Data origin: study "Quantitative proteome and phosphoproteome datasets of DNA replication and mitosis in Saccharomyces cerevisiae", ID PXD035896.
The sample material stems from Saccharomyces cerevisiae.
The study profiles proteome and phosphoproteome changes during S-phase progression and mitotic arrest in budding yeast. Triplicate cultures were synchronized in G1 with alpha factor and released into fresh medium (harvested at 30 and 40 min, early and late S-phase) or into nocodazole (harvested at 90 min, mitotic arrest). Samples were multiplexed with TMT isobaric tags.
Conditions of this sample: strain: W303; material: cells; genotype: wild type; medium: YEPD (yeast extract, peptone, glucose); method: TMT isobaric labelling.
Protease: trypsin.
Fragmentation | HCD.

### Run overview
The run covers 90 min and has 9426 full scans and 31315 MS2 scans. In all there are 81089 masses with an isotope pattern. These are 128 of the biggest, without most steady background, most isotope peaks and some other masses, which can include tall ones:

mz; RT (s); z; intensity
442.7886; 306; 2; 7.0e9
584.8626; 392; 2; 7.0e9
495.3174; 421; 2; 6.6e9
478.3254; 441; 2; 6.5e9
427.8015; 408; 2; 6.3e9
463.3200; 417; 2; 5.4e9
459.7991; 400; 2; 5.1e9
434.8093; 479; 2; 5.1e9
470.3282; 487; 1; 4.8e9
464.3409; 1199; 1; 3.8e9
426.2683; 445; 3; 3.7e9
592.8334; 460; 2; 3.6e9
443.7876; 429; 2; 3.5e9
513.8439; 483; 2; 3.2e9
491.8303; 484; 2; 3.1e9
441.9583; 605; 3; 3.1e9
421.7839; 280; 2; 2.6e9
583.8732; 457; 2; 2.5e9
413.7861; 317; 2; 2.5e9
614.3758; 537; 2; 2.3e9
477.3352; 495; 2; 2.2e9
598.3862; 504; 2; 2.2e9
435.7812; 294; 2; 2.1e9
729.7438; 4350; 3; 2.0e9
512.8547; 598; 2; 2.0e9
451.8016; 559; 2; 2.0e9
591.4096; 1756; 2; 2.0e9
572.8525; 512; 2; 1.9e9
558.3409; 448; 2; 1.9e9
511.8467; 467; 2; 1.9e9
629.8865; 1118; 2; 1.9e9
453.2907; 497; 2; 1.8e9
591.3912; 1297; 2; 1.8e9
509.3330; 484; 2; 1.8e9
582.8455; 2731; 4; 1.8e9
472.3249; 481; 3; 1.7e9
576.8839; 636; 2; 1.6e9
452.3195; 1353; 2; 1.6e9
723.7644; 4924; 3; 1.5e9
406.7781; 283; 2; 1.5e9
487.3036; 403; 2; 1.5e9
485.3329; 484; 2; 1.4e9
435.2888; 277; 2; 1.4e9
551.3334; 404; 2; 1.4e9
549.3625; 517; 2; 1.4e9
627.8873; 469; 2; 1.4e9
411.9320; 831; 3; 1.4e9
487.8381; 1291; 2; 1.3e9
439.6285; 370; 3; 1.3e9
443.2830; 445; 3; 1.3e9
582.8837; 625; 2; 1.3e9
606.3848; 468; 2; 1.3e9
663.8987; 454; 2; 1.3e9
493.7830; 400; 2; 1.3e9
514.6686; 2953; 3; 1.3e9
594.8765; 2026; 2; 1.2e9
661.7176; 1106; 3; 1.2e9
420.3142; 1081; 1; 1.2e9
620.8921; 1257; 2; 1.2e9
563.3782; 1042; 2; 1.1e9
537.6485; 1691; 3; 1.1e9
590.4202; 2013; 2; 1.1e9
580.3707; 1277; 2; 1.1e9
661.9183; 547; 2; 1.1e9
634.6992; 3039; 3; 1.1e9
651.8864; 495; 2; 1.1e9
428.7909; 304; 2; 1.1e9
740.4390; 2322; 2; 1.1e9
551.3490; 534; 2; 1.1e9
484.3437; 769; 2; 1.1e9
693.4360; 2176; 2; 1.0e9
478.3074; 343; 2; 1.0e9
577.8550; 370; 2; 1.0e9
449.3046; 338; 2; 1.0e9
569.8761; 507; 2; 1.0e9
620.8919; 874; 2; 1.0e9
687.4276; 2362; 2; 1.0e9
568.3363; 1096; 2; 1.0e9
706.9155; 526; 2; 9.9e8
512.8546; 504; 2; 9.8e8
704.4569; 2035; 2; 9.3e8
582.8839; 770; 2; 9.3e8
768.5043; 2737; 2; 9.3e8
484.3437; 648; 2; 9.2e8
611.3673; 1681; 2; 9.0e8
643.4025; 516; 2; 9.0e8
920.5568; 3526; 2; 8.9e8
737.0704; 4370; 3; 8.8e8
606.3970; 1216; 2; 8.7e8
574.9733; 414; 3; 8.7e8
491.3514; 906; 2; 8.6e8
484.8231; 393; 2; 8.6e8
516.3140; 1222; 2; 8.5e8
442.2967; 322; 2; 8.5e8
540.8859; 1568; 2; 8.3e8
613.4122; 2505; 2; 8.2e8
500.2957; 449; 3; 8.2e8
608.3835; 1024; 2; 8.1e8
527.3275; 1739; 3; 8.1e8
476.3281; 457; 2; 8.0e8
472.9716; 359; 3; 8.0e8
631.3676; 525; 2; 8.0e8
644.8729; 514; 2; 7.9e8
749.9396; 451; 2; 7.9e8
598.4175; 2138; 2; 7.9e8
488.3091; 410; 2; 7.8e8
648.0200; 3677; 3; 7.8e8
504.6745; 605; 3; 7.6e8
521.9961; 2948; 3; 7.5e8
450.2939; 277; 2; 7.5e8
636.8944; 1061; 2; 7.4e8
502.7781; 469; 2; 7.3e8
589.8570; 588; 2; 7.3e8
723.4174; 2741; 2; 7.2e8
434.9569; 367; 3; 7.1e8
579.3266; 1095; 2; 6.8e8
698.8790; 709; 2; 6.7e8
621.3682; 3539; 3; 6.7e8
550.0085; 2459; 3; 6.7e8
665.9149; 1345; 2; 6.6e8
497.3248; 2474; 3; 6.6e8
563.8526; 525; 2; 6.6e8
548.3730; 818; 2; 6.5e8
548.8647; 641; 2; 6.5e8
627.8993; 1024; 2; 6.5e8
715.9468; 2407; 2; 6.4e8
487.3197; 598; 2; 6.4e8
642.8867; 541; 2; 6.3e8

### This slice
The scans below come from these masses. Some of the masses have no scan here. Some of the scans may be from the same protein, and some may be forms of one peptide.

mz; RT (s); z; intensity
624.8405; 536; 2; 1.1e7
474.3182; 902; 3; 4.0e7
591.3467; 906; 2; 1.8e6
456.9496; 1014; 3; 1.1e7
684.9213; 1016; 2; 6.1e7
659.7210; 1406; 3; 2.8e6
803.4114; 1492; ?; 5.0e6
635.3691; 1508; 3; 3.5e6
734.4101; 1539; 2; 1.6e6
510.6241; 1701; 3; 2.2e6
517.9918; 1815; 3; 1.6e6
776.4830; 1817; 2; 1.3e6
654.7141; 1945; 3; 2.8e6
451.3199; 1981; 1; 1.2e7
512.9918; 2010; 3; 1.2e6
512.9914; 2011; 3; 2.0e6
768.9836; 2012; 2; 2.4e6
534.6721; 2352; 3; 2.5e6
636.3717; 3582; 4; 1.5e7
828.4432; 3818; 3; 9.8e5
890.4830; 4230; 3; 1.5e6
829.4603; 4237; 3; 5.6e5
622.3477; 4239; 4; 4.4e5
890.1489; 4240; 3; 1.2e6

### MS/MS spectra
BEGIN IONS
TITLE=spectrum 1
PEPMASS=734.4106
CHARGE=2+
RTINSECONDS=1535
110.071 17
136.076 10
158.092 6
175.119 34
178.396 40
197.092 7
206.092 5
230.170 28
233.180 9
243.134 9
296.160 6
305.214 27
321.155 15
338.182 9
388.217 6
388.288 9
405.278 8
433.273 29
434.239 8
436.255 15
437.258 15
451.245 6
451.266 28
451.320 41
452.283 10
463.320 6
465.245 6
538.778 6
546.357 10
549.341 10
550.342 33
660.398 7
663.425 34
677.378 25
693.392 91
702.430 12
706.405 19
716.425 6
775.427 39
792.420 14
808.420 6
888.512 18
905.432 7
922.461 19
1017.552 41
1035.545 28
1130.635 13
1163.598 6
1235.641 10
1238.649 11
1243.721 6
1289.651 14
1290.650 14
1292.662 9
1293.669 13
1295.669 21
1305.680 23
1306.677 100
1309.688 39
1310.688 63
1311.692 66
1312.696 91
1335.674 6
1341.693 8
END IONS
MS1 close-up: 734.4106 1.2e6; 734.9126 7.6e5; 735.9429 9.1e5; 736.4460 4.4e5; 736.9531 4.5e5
Peaks accounted for:
175.119	y1
338.182	y2
451.266	y3
693.392	y5
808.420	y6
922.461	y7
1035.545	y8
433.273	b1
546.357	b2
660.398	b3
775.427	b4
888.512	b5
1017.552	b6
1130.635	b7
158.092	y1-NH3
321.155	y2-NH3
434.239	y3-NH3
905.432	y7-NH3
405.278	a1
136.076	immonium Y
305.214	cleaved tag
Sequence: (tmtpro)-QINDLEIYR (99%)
Source protein: Pre-mRNA-splicing factor SNT309 (SNT309, Q06091)

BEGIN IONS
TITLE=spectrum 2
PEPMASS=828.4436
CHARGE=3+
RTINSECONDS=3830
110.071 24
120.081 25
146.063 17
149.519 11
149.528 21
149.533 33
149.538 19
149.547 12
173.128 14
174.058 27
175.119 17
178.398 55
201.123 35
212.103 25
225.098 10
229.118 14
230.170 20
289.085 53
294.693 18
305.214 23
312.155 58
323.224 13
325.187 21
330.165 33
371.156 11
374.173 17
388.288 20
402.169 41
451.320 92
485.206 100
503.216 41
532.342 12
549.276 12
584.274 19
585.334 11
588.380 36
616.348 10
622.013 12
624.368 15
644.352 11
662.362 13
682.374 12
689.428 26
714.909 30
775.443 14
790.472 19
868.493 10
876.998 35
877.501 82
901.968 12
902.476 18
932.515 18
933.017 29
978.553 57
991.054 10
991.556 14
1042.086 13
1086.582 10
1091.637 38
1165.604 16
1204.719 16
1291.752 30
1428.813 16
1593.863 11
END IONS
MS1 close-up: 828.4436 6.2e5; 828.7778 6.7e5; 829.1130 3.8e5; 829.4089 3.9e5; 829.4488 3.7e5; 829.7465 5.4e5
Peaks accounted for:
451.320	y1
588.380	y2
294.693	y2++
689.428	y3
790.472	y4
877.501	y5
978.553	y6
1091.637	y7
1204.719	y8
1291.752	y9
1428.813	y10
714.909	y10++
876.998	y13++
991.054	y15++
174.058	b1
289.085	b2
402.169	b3
503.216	b4
868.493	y13-NH3++
932.515	y14-H2O++
485.206	b4-H2O
584.274	b5-H2O
146.063	a1
374.173	a3
173.128	internal TV-CO
201.123	internal TV
212.103	internal PN
225.098	internal HS
229.118	internal DL
312.155	internal DLT-H2O
325.187	internal PNL
330.165	internal DLT
549.276	internal PNLHS
662.362	internal PNLHSL
110.071	immonium H
305.214	cleaved tag
933.017	y14-H2O++ M+1
991.556	y15++ M+1
Sequence: (ac)-MDLTVEPNLHSLITSTTHK(tmtpro) (99%)
Source protein: ATPase GET3 (GET3, Q12154)

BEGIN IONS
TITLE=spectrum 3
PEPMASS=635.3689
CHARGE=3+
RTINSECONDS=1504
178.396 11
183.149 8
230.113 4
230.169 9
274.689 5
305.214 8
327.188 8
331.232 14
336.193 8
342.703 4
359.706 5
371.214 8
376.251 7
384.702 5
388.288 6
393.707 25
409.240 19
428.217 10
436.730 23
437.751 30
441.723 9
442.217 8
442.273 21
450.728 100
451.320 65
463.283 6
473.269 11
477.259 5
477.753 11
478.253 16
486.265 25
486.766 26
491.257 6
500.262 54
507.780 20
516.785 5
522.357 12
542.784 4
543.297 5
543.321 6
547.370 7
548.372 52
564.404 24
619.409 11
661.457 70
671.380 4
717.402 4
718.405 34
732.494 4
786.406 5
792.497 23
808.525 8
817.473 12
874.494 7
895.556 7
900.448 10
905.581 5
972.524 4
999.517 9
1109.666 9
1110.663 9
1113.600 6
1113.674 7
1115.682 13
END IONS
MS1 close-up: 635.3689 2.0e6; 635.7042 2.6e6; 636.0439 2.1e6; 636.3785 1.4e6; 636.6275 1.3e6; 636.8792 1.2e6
Peaks accounted for:
451.320	y1
564.404	y2
661.457	y3
331.232	y3++
792.497	y4
905.581	y5
442.273	b1
543.321	b2
671.380	b3
336.193	b3++
786.406	b4
393.707	b4++
900.448	b5
450.728	b5++
999.517	b6
500.262	b6++
327.188	b3-H2O++
384.702	b4-H2O++
441.723	b5-H2O++
442.217	b5-NH3++
491.257	b6-H2O++
230.113	internal TQ
305.214	cleaved tag
Sequence: (tmtpro)-HTQDNVIMPLK(tmtpro) (99%)
Source protein: Riboflavin synthase (RIB5, P38145)

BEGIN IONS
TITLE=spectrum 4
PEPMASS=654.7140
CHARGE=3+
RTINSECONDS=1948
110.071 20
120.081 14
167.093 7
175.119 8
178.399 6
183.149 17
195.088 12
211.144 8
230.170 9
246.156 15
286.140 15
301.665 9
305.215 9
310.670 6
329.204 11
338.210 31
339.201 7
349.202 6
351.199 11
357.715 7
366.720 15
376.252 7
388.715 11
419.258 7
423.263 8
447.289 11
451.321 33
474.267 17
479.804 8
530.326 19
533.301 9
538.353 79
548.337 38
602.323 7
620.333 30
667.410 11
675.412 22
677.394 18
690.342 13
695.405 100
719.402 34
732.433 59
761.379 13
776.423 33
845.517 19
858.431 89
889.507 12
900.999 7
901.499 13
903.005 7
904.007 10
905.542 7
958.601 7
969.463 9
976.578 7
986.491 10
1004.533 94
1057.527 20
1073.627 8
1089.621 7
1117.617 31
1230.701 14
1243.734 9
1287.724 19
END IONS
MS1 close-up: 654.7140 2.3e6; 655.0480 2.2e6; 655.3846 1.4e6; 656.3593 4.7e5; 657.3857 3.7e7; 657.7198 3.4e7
Peaks accounted for:
451.321	y1
538.353	y2
675.412	y3
338.210	y3++
732.433	y4
366.720	y4++
845.517	y5
423.263	y5++
958.601	y6
479.804	y6++
1073.627	y7
1243.734	y9
419.258	b1
533.301	b2
620.333	b3
719.402	b4
776.423	b5
889.507	b6
1004.533	b7
1117.617	b8
1230.701	b9
1287.724	b10
329.204	y3-H2O++
357.715	y4-H2O++
602.323	b3-H2O
1089.621	a8
167.093	internal GH-CO
195.088	internal GH
286.140	internal GLD
110.071	immonium H
305.215	cleaved tag
Sequence: (tmtpro)-NNSVGLDLLGHSK(tmtpro) (99%)
Source protein: Transcriptional activator HAA1 (HAA1, Q12753)

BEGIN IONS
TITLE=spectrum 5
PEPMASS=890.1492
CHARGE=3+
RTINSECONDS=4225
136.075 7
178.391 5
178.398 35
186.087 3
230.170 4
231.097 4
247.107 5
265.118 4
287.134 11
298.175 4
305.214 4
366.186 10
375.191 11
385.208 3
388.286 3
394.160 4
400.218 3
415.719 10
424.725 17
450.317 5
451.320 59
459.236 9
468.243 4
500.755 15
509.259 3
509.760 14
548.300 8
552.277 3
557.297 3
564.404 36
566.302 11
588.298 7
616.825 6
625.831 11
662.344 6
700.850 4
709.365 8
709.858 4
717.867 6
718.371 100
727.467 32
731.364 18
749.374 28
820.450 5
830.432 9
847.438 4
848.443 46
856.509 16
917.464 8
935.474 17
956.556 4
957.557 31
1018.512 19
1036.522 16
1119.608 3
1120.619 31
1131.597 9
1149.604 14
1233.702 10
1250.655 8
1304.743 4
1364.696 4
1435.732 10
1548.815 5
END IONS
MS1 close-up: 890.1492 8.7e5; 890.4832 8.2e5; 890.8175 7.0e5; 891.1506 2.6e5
Peaks accounted for:
451.320	y1
564.404	y2
727.467	y3
856.509	y4
957.557	y5
1120.619	y6
1233.702	y7
1304.743	y8
548.300	b3
662.344	b4
749.374	b5
848.443	b6
935.474	b7
1036.522	b8
1149.604	b9
1250.655	b10
1364.696	b11
1435.732	b12
1548.815	b13
731.364	b5-H2O
830.432	b6-H2O
917.464	b7-H2O
1018.512	b8-H2O
1131.597	b9-H2O
820.450	a6
186.087	internal NA
231.097	internal TE
247.107	internal YT-H2O
265.118	internal YT
287.134	internal TNA
394.160	internal YTE
400.218	internal LTNA
136.075	immonium Y
305.214	cleaved tag
Sequence: (tmtpro)-GADNSVSTLTNALYTEYLK(tmtpro) (99%)
Source protein: Pre-mRNA-splicing factor SNT309 (SNT309, Q06091)

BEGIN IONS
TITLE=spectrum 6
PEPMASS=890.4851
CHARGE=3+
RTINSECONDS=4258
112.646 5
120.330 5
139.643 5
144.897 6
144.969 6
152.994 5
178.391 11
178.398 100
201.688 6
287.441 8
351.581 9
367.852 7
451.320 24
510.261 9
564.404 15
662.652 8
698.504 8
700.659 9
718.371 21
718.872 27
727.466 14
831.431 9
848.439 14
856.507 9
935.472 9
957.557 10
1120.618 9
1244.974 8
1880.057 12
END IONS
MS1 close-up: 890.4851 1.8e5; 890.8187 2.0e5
Peaks accounted for:
451.320	y1
564.404	y2
727.466	y3
856.507	y4
957.557	y5
1120.618	y6
848.439	b6
935.472	b7
Sequence: (tmtpro)-GADNSVSTLTNALYTEYLK(tmtpro) at M+1 (90%)
Source protein: Pre-mRNA-splicing factor SNT309 (SNT309, Q06091)

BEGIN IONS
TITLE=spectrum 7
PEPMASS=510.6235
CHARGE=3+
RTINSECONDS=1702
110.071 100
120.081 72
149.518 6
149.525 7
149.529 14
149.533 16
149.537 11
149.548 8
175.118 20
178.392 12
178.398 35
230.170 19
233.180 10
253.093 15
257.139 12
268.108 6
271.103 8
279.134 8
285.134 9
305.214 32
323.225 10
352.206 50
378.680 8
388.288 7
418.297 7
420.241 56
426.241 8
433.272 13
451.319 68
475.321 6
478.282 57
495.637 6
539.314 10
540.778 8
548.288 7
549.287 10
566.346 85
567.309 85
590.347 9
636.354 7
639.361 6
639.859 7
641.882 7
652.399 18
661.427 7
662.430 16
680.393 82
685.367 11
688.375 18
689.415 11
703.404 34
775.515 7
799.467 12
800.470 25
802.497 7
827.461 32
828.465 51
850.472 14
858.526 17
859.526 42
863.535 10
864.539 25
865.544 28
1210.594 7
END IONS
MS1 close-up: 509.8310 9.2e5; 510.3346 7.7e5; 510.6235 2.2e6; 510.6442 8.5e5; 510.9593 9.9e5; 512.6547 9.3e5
Peaks accounted for:
451.319	y1
566.346	y2
703.404	y3
352.206	y3++
850.472	y4
420.241	b1
567.309	b2
680.393	b3
827.461	b4
539.314	a2
652.399	a3
799.467	a4
253.093	internal HD
257.139	internal FH-CO
285.134	internal FH
110.071	immonium H
120.081	immonium F
305.214	cleaved tag
Sequence: (tmtpro)-DFLFHDK(tmtpro) (99%)
Source protein: Uncharacterized protein YGR017W (YGR017W, P53210)

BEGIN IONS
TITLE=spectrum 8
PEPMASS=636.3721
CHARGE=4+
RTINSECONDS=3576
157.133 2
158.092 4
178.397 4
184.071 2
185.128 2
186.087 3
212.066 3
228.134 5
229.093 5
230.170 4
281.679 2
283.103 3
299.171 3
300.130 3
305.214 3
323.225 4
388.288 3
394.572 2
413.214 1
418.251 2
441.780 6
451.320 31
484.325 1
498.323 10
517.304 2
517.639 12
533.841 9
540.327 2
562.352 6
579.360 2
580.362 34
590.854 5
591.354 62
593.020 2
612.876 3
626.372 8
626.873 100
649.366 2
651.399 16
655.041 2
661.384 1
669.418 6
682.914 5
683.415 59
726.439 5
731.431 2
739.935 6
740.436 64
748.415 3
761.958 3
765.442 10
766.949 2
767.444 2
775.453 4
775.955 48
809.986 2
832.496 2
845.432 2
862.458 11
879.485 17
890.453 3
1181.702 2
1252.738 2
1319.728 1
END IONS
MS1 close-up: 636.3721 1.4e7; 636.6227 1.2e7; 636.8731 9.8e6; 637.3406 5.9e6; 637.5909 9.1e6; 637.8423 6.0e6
Peaks accounted for: no assignments
Sequence: none found

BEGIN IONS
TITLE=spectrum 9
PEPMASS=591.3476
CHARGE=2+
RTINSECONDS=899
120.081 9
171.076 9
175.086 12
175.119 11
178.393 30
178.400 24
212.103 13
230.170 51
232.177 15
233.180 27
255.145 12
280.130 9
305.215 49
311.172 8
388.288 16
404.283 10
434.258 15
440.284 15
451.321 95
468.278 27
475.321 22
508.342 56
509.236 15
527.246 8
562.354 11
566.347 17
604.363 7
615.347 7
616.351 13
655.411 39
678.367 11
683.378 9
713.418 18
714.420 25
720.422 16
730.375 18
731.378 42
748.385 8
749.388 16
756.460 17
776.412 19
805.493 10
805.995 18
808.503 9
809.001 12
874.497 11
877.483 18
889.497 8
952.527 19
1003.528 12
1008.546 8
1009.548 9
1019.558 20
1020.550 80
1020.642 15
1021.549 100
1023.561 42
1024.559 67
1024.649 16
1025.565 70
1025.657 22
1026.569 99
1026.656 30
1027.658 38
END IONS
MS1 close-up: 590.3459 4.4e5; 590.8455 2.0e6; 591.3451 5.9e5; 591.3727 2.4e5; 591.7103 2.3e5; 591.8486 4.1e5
Peaks accounted for: no assignments
Sequence: no confident match

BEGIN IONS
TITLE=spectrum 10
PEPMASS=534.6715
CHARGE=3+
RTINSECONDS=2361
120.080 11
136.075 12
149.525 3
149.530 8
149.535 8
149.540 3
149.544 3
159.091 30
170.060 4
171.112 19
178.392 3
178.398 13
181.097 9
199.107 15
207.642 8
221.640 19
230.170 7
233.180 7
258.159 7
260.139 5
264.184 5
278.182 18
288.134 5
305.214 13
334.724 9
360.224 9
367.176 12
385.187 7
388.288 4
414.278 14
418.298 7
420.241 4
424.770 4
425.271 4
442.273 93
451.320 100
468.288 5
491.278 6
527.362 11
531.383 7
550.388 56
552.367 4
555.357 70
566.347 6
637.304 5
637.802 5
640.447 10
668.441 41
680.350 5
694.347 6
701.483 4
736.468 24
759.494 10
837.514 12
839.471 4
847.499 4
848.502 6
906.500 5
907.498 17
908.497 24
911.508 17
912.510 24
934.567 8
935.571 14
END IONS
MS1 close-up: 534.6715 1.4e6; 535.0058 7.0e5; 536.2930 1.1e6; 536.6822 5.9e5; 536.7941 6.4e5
Peaks accounted for:
451.320	y1
934.567	y5
442.273	b1
221.640	b1++
555.357	b2
278.182	b2++
668.441	b3
334.724	b3++
414.278	a1
527.362	a2
640.447	a3
305.214	cleaved tag
Sequence: (tmtpro)-HLIQNQIK(tmtpro) (65%)
Source protein: THO complex subunit 2 (THO2, P53552), if the peptide is right

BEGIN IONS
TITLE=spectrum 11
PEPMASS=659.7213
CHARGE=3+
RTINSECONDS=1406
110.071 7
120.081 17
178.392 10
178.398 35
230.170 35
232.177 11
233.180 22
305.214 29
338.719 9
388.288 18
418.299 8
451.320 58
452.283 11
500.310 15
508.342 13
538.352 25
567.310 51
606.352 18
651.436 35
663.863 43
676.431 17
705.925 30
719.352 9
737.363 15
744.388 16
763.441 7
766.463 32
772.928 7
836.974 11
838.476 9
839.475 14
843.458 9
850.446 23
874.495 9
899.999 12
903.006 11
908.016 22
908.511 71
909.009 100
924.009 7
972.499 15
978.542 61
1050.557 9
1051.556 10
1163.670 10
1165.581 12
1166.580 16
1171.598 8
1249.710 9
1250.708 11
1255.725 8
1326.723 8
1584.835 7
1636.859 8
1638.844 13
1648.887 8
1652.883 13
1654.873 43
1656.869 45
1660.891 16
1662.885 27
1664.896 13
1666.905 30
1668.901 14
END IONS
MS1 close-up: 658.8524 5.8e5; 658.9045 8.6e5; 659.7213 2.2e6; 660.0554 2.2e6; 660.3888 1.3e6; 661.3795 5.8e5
Peaks accounted for:
451.320	y1
538.352	y2
651.436	y3
766.463	y4
978.542	y6
705.925	y7++
763.441	y8++
452.283	b1
567.310	b2
500.310	b3++
606.352	b5++
1326.723	b6
663.863	b6++
120.081	immonium F
305.214	cleaved tag
Sequence: (tmtpro)-FDK(tmtpro)PDDLSK(tmtpro) (99%)
Source protein: L-2-aminoadipate reductase (LYS2, P07702)

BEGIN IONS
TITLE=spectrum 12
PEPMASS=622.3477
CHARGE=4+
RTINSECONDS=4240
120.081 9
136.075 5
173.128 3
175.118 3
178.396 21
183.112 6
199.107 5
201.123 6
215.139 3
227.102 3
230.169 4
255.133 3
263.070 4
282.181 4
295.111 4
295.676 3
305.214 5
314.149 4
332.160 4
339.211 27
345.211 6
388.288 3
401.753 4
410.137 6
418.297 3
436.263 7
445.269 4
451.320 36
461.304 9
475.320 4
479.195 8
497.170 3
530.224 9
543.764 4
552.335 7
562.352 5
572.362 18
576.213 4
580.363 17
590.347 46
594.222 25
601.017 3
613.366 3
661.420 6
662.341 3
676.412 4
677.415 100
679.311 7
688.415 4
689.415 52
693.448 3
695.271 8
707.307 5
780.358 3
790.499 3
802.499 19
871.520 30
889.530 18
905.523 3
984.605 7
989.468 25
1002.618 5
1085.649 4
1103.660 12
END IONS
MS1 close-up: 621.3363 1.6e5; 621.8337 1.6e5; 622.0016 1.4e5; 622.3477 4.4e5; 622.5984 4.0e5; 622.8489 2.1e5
Peaks accounted for:
451.320	y1
580.363	y2
677.415	y3
339.211	y3++
790.499	y4
905.523	y5
461.304	b2
590.347	b3
689.415	b4
802.499	b5
889.530	b6
1002.618	b7
1103.660	b8
871.520	b6-H2O
984.605	b7-H2O
1085.649	b8-H2O
562.352	a3
661.420	a4
173.128	internal LS-CO
183.112	internal LS-H2O
199.107	internal TP
201.123	internal LS
215.139	internal LT
227.102	internal PE
263.070	internal M(ox)D
295.111	internal FM(ox)
314.149	internal PSF-H2O
332.160	internal PSF
410.137	internal FM(ox)D
479.195	internal PSFM(ox)
497.170	internal SFM(ox)D
594.222	internal PSFM(ox)D
707.307	internal PSFM(ox)DI
120.081	immonium F
305.214	cleaved tag
Sequence: (tmtpro)-GVEVLSLTPSFM(ox)DIPEK(tmtpro) (99%)
Source protein: Transcriptional activator HAA1 (HAA1, Q12753)

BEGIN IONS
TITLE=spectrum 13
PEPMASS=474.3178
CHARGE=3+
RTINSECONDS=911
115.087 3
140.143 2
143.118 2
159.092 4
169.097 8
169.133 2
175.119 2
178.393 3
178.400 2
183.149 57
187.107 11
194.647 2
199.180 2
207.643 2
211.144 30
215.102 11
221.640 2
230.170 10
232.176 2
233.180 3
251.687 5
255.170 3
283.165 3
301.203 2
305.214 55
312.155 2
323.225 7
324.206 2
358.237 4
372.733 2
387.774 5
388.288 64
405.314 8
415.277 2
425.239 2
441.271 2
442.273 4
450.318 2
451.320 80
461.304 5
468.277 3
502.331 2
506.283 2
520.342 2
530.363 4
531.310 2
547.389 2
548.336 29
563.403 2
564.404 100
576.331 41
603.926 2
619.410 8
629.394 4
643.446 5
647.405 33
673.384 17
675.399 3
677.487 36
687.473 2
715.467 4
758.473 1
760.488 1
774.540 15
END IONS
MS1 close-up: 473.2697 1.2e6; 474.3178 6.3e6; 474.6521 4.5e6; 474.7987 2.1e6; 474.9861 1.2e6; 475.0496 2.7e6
Peaks accounted for:
451.320	y1
564.404	y2
677.487	y3
774.540	y4
387.774	y4++
647.405	b3
629.394	b3-H2O
619.410	a3
305.214	cleaved tag
Sequence: (tmtpro)-TLQPLLK(tmtpro) (60%)
Source protein: Inhibitory regulator protein IRA2 (IRA2, P19158), if the peptide is right

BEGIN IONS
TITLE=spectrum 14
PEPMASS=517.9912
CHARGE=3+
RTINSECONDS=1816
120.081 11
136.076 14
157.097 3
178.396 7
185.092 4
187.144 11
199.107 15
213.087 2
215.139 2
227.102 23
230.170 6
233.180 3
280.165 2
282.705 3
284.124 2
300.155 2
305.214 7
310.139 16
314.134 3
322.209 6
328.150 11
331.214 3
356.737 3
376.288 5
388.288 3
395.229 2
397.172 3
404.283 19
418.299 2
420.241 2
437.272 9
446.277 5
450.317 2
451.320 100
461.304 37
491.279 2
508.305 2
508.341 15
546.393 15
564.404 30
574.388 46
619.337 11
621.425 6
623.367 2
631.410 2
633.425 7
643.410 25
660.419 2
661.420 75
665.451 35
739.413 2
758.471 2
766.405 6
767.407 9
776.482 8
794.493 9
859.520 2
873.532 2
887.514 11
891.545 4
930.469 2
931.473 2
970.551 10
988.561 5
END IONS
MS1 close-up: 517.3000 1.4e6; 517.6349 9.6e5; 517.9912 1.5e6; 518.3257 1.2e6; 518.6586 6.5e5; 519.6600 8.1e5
Peaks accounted for:
451.320	y1
564.404	y2
282.705	y2++
665.451	y3
794.493	y4
891.545	y5
446.277	y5++
404.283	b1
461.304	b2
574.388	b3
661.420	b4
758.471	b5
887.514	b6
988.561	b7
776.482	y4-H2O
873.532	y5-H2O
437.272	y5-H2O++
643.410	b4-H2O
970.551	b7-H2O
376.288	a1
546.393	a3
633.425	a4
859.520	a6
157.097	internal SP-CO
185.092	internal SP
187.144	internal TI-CO
199.107	internal PE-CO
215.139	internal TI
227.102	internal PE
310.139	internal PET-H2O
314.134	internal SPE
328.150	internal PET
305.214	cleaved tag
Sequence: (tmtpro)-VGISPETIK(tmtpro) (99%)
Source protein: Riboflavin synthase (RIB5, P38145)

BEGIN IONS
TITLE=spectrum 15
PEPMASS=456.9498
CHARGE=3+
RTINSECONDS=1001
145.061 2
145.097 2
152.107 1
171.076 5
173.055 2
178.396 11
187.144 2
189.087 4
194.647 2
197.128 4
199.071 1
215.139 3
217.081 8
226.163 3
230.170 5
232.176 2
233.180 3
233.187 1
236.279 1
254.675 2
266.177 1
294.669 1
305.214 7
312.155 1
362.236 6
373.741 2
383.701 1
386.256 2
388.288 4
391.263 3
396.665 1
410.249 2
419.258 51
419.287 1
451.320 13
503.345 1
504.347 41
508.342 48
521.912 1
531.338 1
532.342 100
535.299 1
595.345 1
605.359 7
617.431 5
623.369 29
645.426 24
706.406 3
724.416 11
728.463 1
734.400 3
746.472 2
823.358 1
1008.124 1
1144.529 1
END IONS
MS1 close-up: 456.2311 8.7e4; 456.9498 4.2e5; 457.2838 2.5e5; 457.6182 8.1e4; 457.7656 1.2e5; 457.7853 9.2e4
Peaks accounted for:
451.320	y1
226.163	y1++
508.342	y2
254.675	y2++
623.369	y3
724.416	y4
362.236	b1
419.258	b2
532.342	b3
645.426	b4
746.472	b5
605.359	y3-H2O
706.406	y4-H2O
410.249	y5-H2O++
728.463	b5-H2O
391.263	a2
504.347	a3
617.431	a4
145.061	internal DG-CO
173.055	internal DG
187.144	internal LT-CO
189.087	internal TD-CO
197.128	internal LT-H2O
199.071	internal TD-H2O
215.139	internal LT
217.081	internal TD
305.214	cleaved tag
Sequence: (tmtpro)-GGILTDGK(tmtpro) (99%)
Source protein: Cell wall mannoprotein HSP150 (HSP150, P32478) (or a close relative)

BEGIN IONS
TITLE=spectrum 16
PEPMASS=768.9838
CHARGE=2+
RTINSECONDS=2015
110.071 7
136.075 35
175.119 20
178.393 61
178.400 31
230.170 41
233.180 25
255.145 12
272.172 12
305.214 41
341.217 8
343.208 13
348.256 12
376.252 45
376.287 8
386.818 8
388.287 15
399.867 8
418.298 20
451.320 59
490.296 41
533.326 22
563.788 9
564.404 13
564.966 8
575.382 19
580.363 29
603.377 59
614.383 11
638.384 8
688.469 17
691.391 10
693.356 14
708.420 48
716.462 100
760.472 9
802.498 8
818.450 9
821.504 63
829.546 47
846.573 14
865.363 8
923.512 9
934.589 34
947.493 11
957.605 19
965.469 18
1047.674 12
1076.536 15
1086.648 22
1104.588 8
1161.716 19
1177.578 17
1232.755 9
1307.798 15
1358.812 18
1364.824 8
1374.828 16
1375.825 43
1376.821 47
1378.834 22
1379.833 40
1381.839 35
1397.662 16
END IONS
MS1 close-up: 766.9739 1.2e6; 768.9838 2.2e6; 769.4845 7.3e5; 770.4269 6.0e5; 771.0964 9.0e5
Peaks accounted for:
451.320	y1
580.363	y2
708.420	y3
821.504	y4
934.589	y5
1047.674	y6
1161.716	y7
376.252	b1
490.296	b2
603.377	b3
716.462	b4
829.546	b5
957.605	b6
1086.648	b7
691.391	y3-NH3
348.256	a1
575.382	a3
688.469	a4
760.472	p-NH3++
341.217	internal NLL
305.214	cleaved tag
Sequence: (tmtpro)-ANLLLQEK(tmtpro) (99%)
Source protein: Transcriptional activator HAA1 (HAA1, Q12753)

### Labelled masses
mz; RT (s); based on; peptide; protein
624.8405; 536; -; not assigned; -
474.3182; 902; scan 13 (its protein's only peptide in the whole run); (tmtpro)-TLQPLLK(tmtpro) (uncertain); IRA2, if the peptide is right (rests on one peptide)
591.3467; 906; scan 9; not assigned; -
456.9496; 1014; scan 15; (tmtpro)-GGILTDGK(tmtpro); HSP150 (or a close relative)
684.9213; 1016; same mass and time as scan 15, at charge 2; (tmtpro)-GGILTDGK(tmtpro); HSP150 (or a close relative)
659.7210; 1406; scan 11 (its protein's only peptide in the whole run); (tmtpro)-FDK(tmtpro)PDDLSK(tmtpro); LYS2 (rests on one peptide)
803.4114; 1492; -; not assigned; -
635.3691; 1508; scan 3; (tmtpro)-HTQDNVIMPLK(tmtpro); RIB5
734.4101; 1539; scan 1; (tmtpro)-QINDLEIYR; SNT309
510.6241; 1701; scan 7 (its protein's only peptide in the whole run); (tmtpro)-DFLFHDK(tmtpro); YGR017W (rests on one peptide)
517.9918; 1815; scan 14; (tmtpro)-VGISPETIK(tmtpro); RIB5
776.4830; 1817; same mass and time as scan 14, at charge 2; (tmtpro)-VGISPETIK(tmtpro); RIB5
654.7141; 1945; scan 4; (tmtpro)-NNSVGLDLLGHSK(tmtpro); HAA1
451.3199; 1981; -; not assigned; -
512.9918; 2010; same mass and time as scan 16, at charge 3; (tmtpro)-ANLLLQEK(tmtpro); HAA1
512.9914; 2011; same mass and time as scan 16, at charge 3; (tmtpro)-ANLLLQEK(tmtpro); HAA1
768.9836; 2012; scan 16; (tmtpro)-ANLLLQEK(tmtpro); HAA1
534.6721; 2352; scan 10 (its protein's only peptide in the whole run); (tmtpro)-HLIQNQIK(tmtpro) (uncertain); THO2, if the peptide is right (rests on one peptide)
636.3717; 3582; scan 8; not assigned; -
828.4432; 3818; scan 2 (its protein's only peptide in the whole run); (ac)-MDLTVEPNLHSLITSTTHK(tmtpro); GET3 (rests on one peptide)
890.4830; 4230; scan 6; (tmtpro)-GADNSVSTLTNALYTEYLK(tmtpro) at M+1; SNT309
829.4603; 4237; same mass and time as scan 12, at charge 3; (tmtpro)-GVEVLSLTPSFM(ox)DIPEK(tmtpro); HAA1
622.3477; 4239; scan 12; (tmtpro)-GVEVLSLTPSFM(ox)DIPEK(tmtpro); HAA1
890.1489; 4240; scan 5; (tmtpro)-GADNSVSTLTNALYTEYLK(tmtpro); SNT309

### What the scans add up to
- Scans 1, 5 and 6: 2 peptides of Pre-mRNA-splicing factor SNT309 (SNT309, Q06091). These scans cover residues 49-67 and 164-172 of its 175 residues.
- Scans 3 and 14: 2 peptides of Riboflavin synthase (RIB5, P38145). These scans cover residues 67-75 and 174-184 of its 238 residues.
- Scans 4, 12 and 16: 3 peptides of Transcriptional activator HAA1 (HAA1, Q12753). These scans cover residues 256-268, 403-410 and 464-480 of its 694 residues.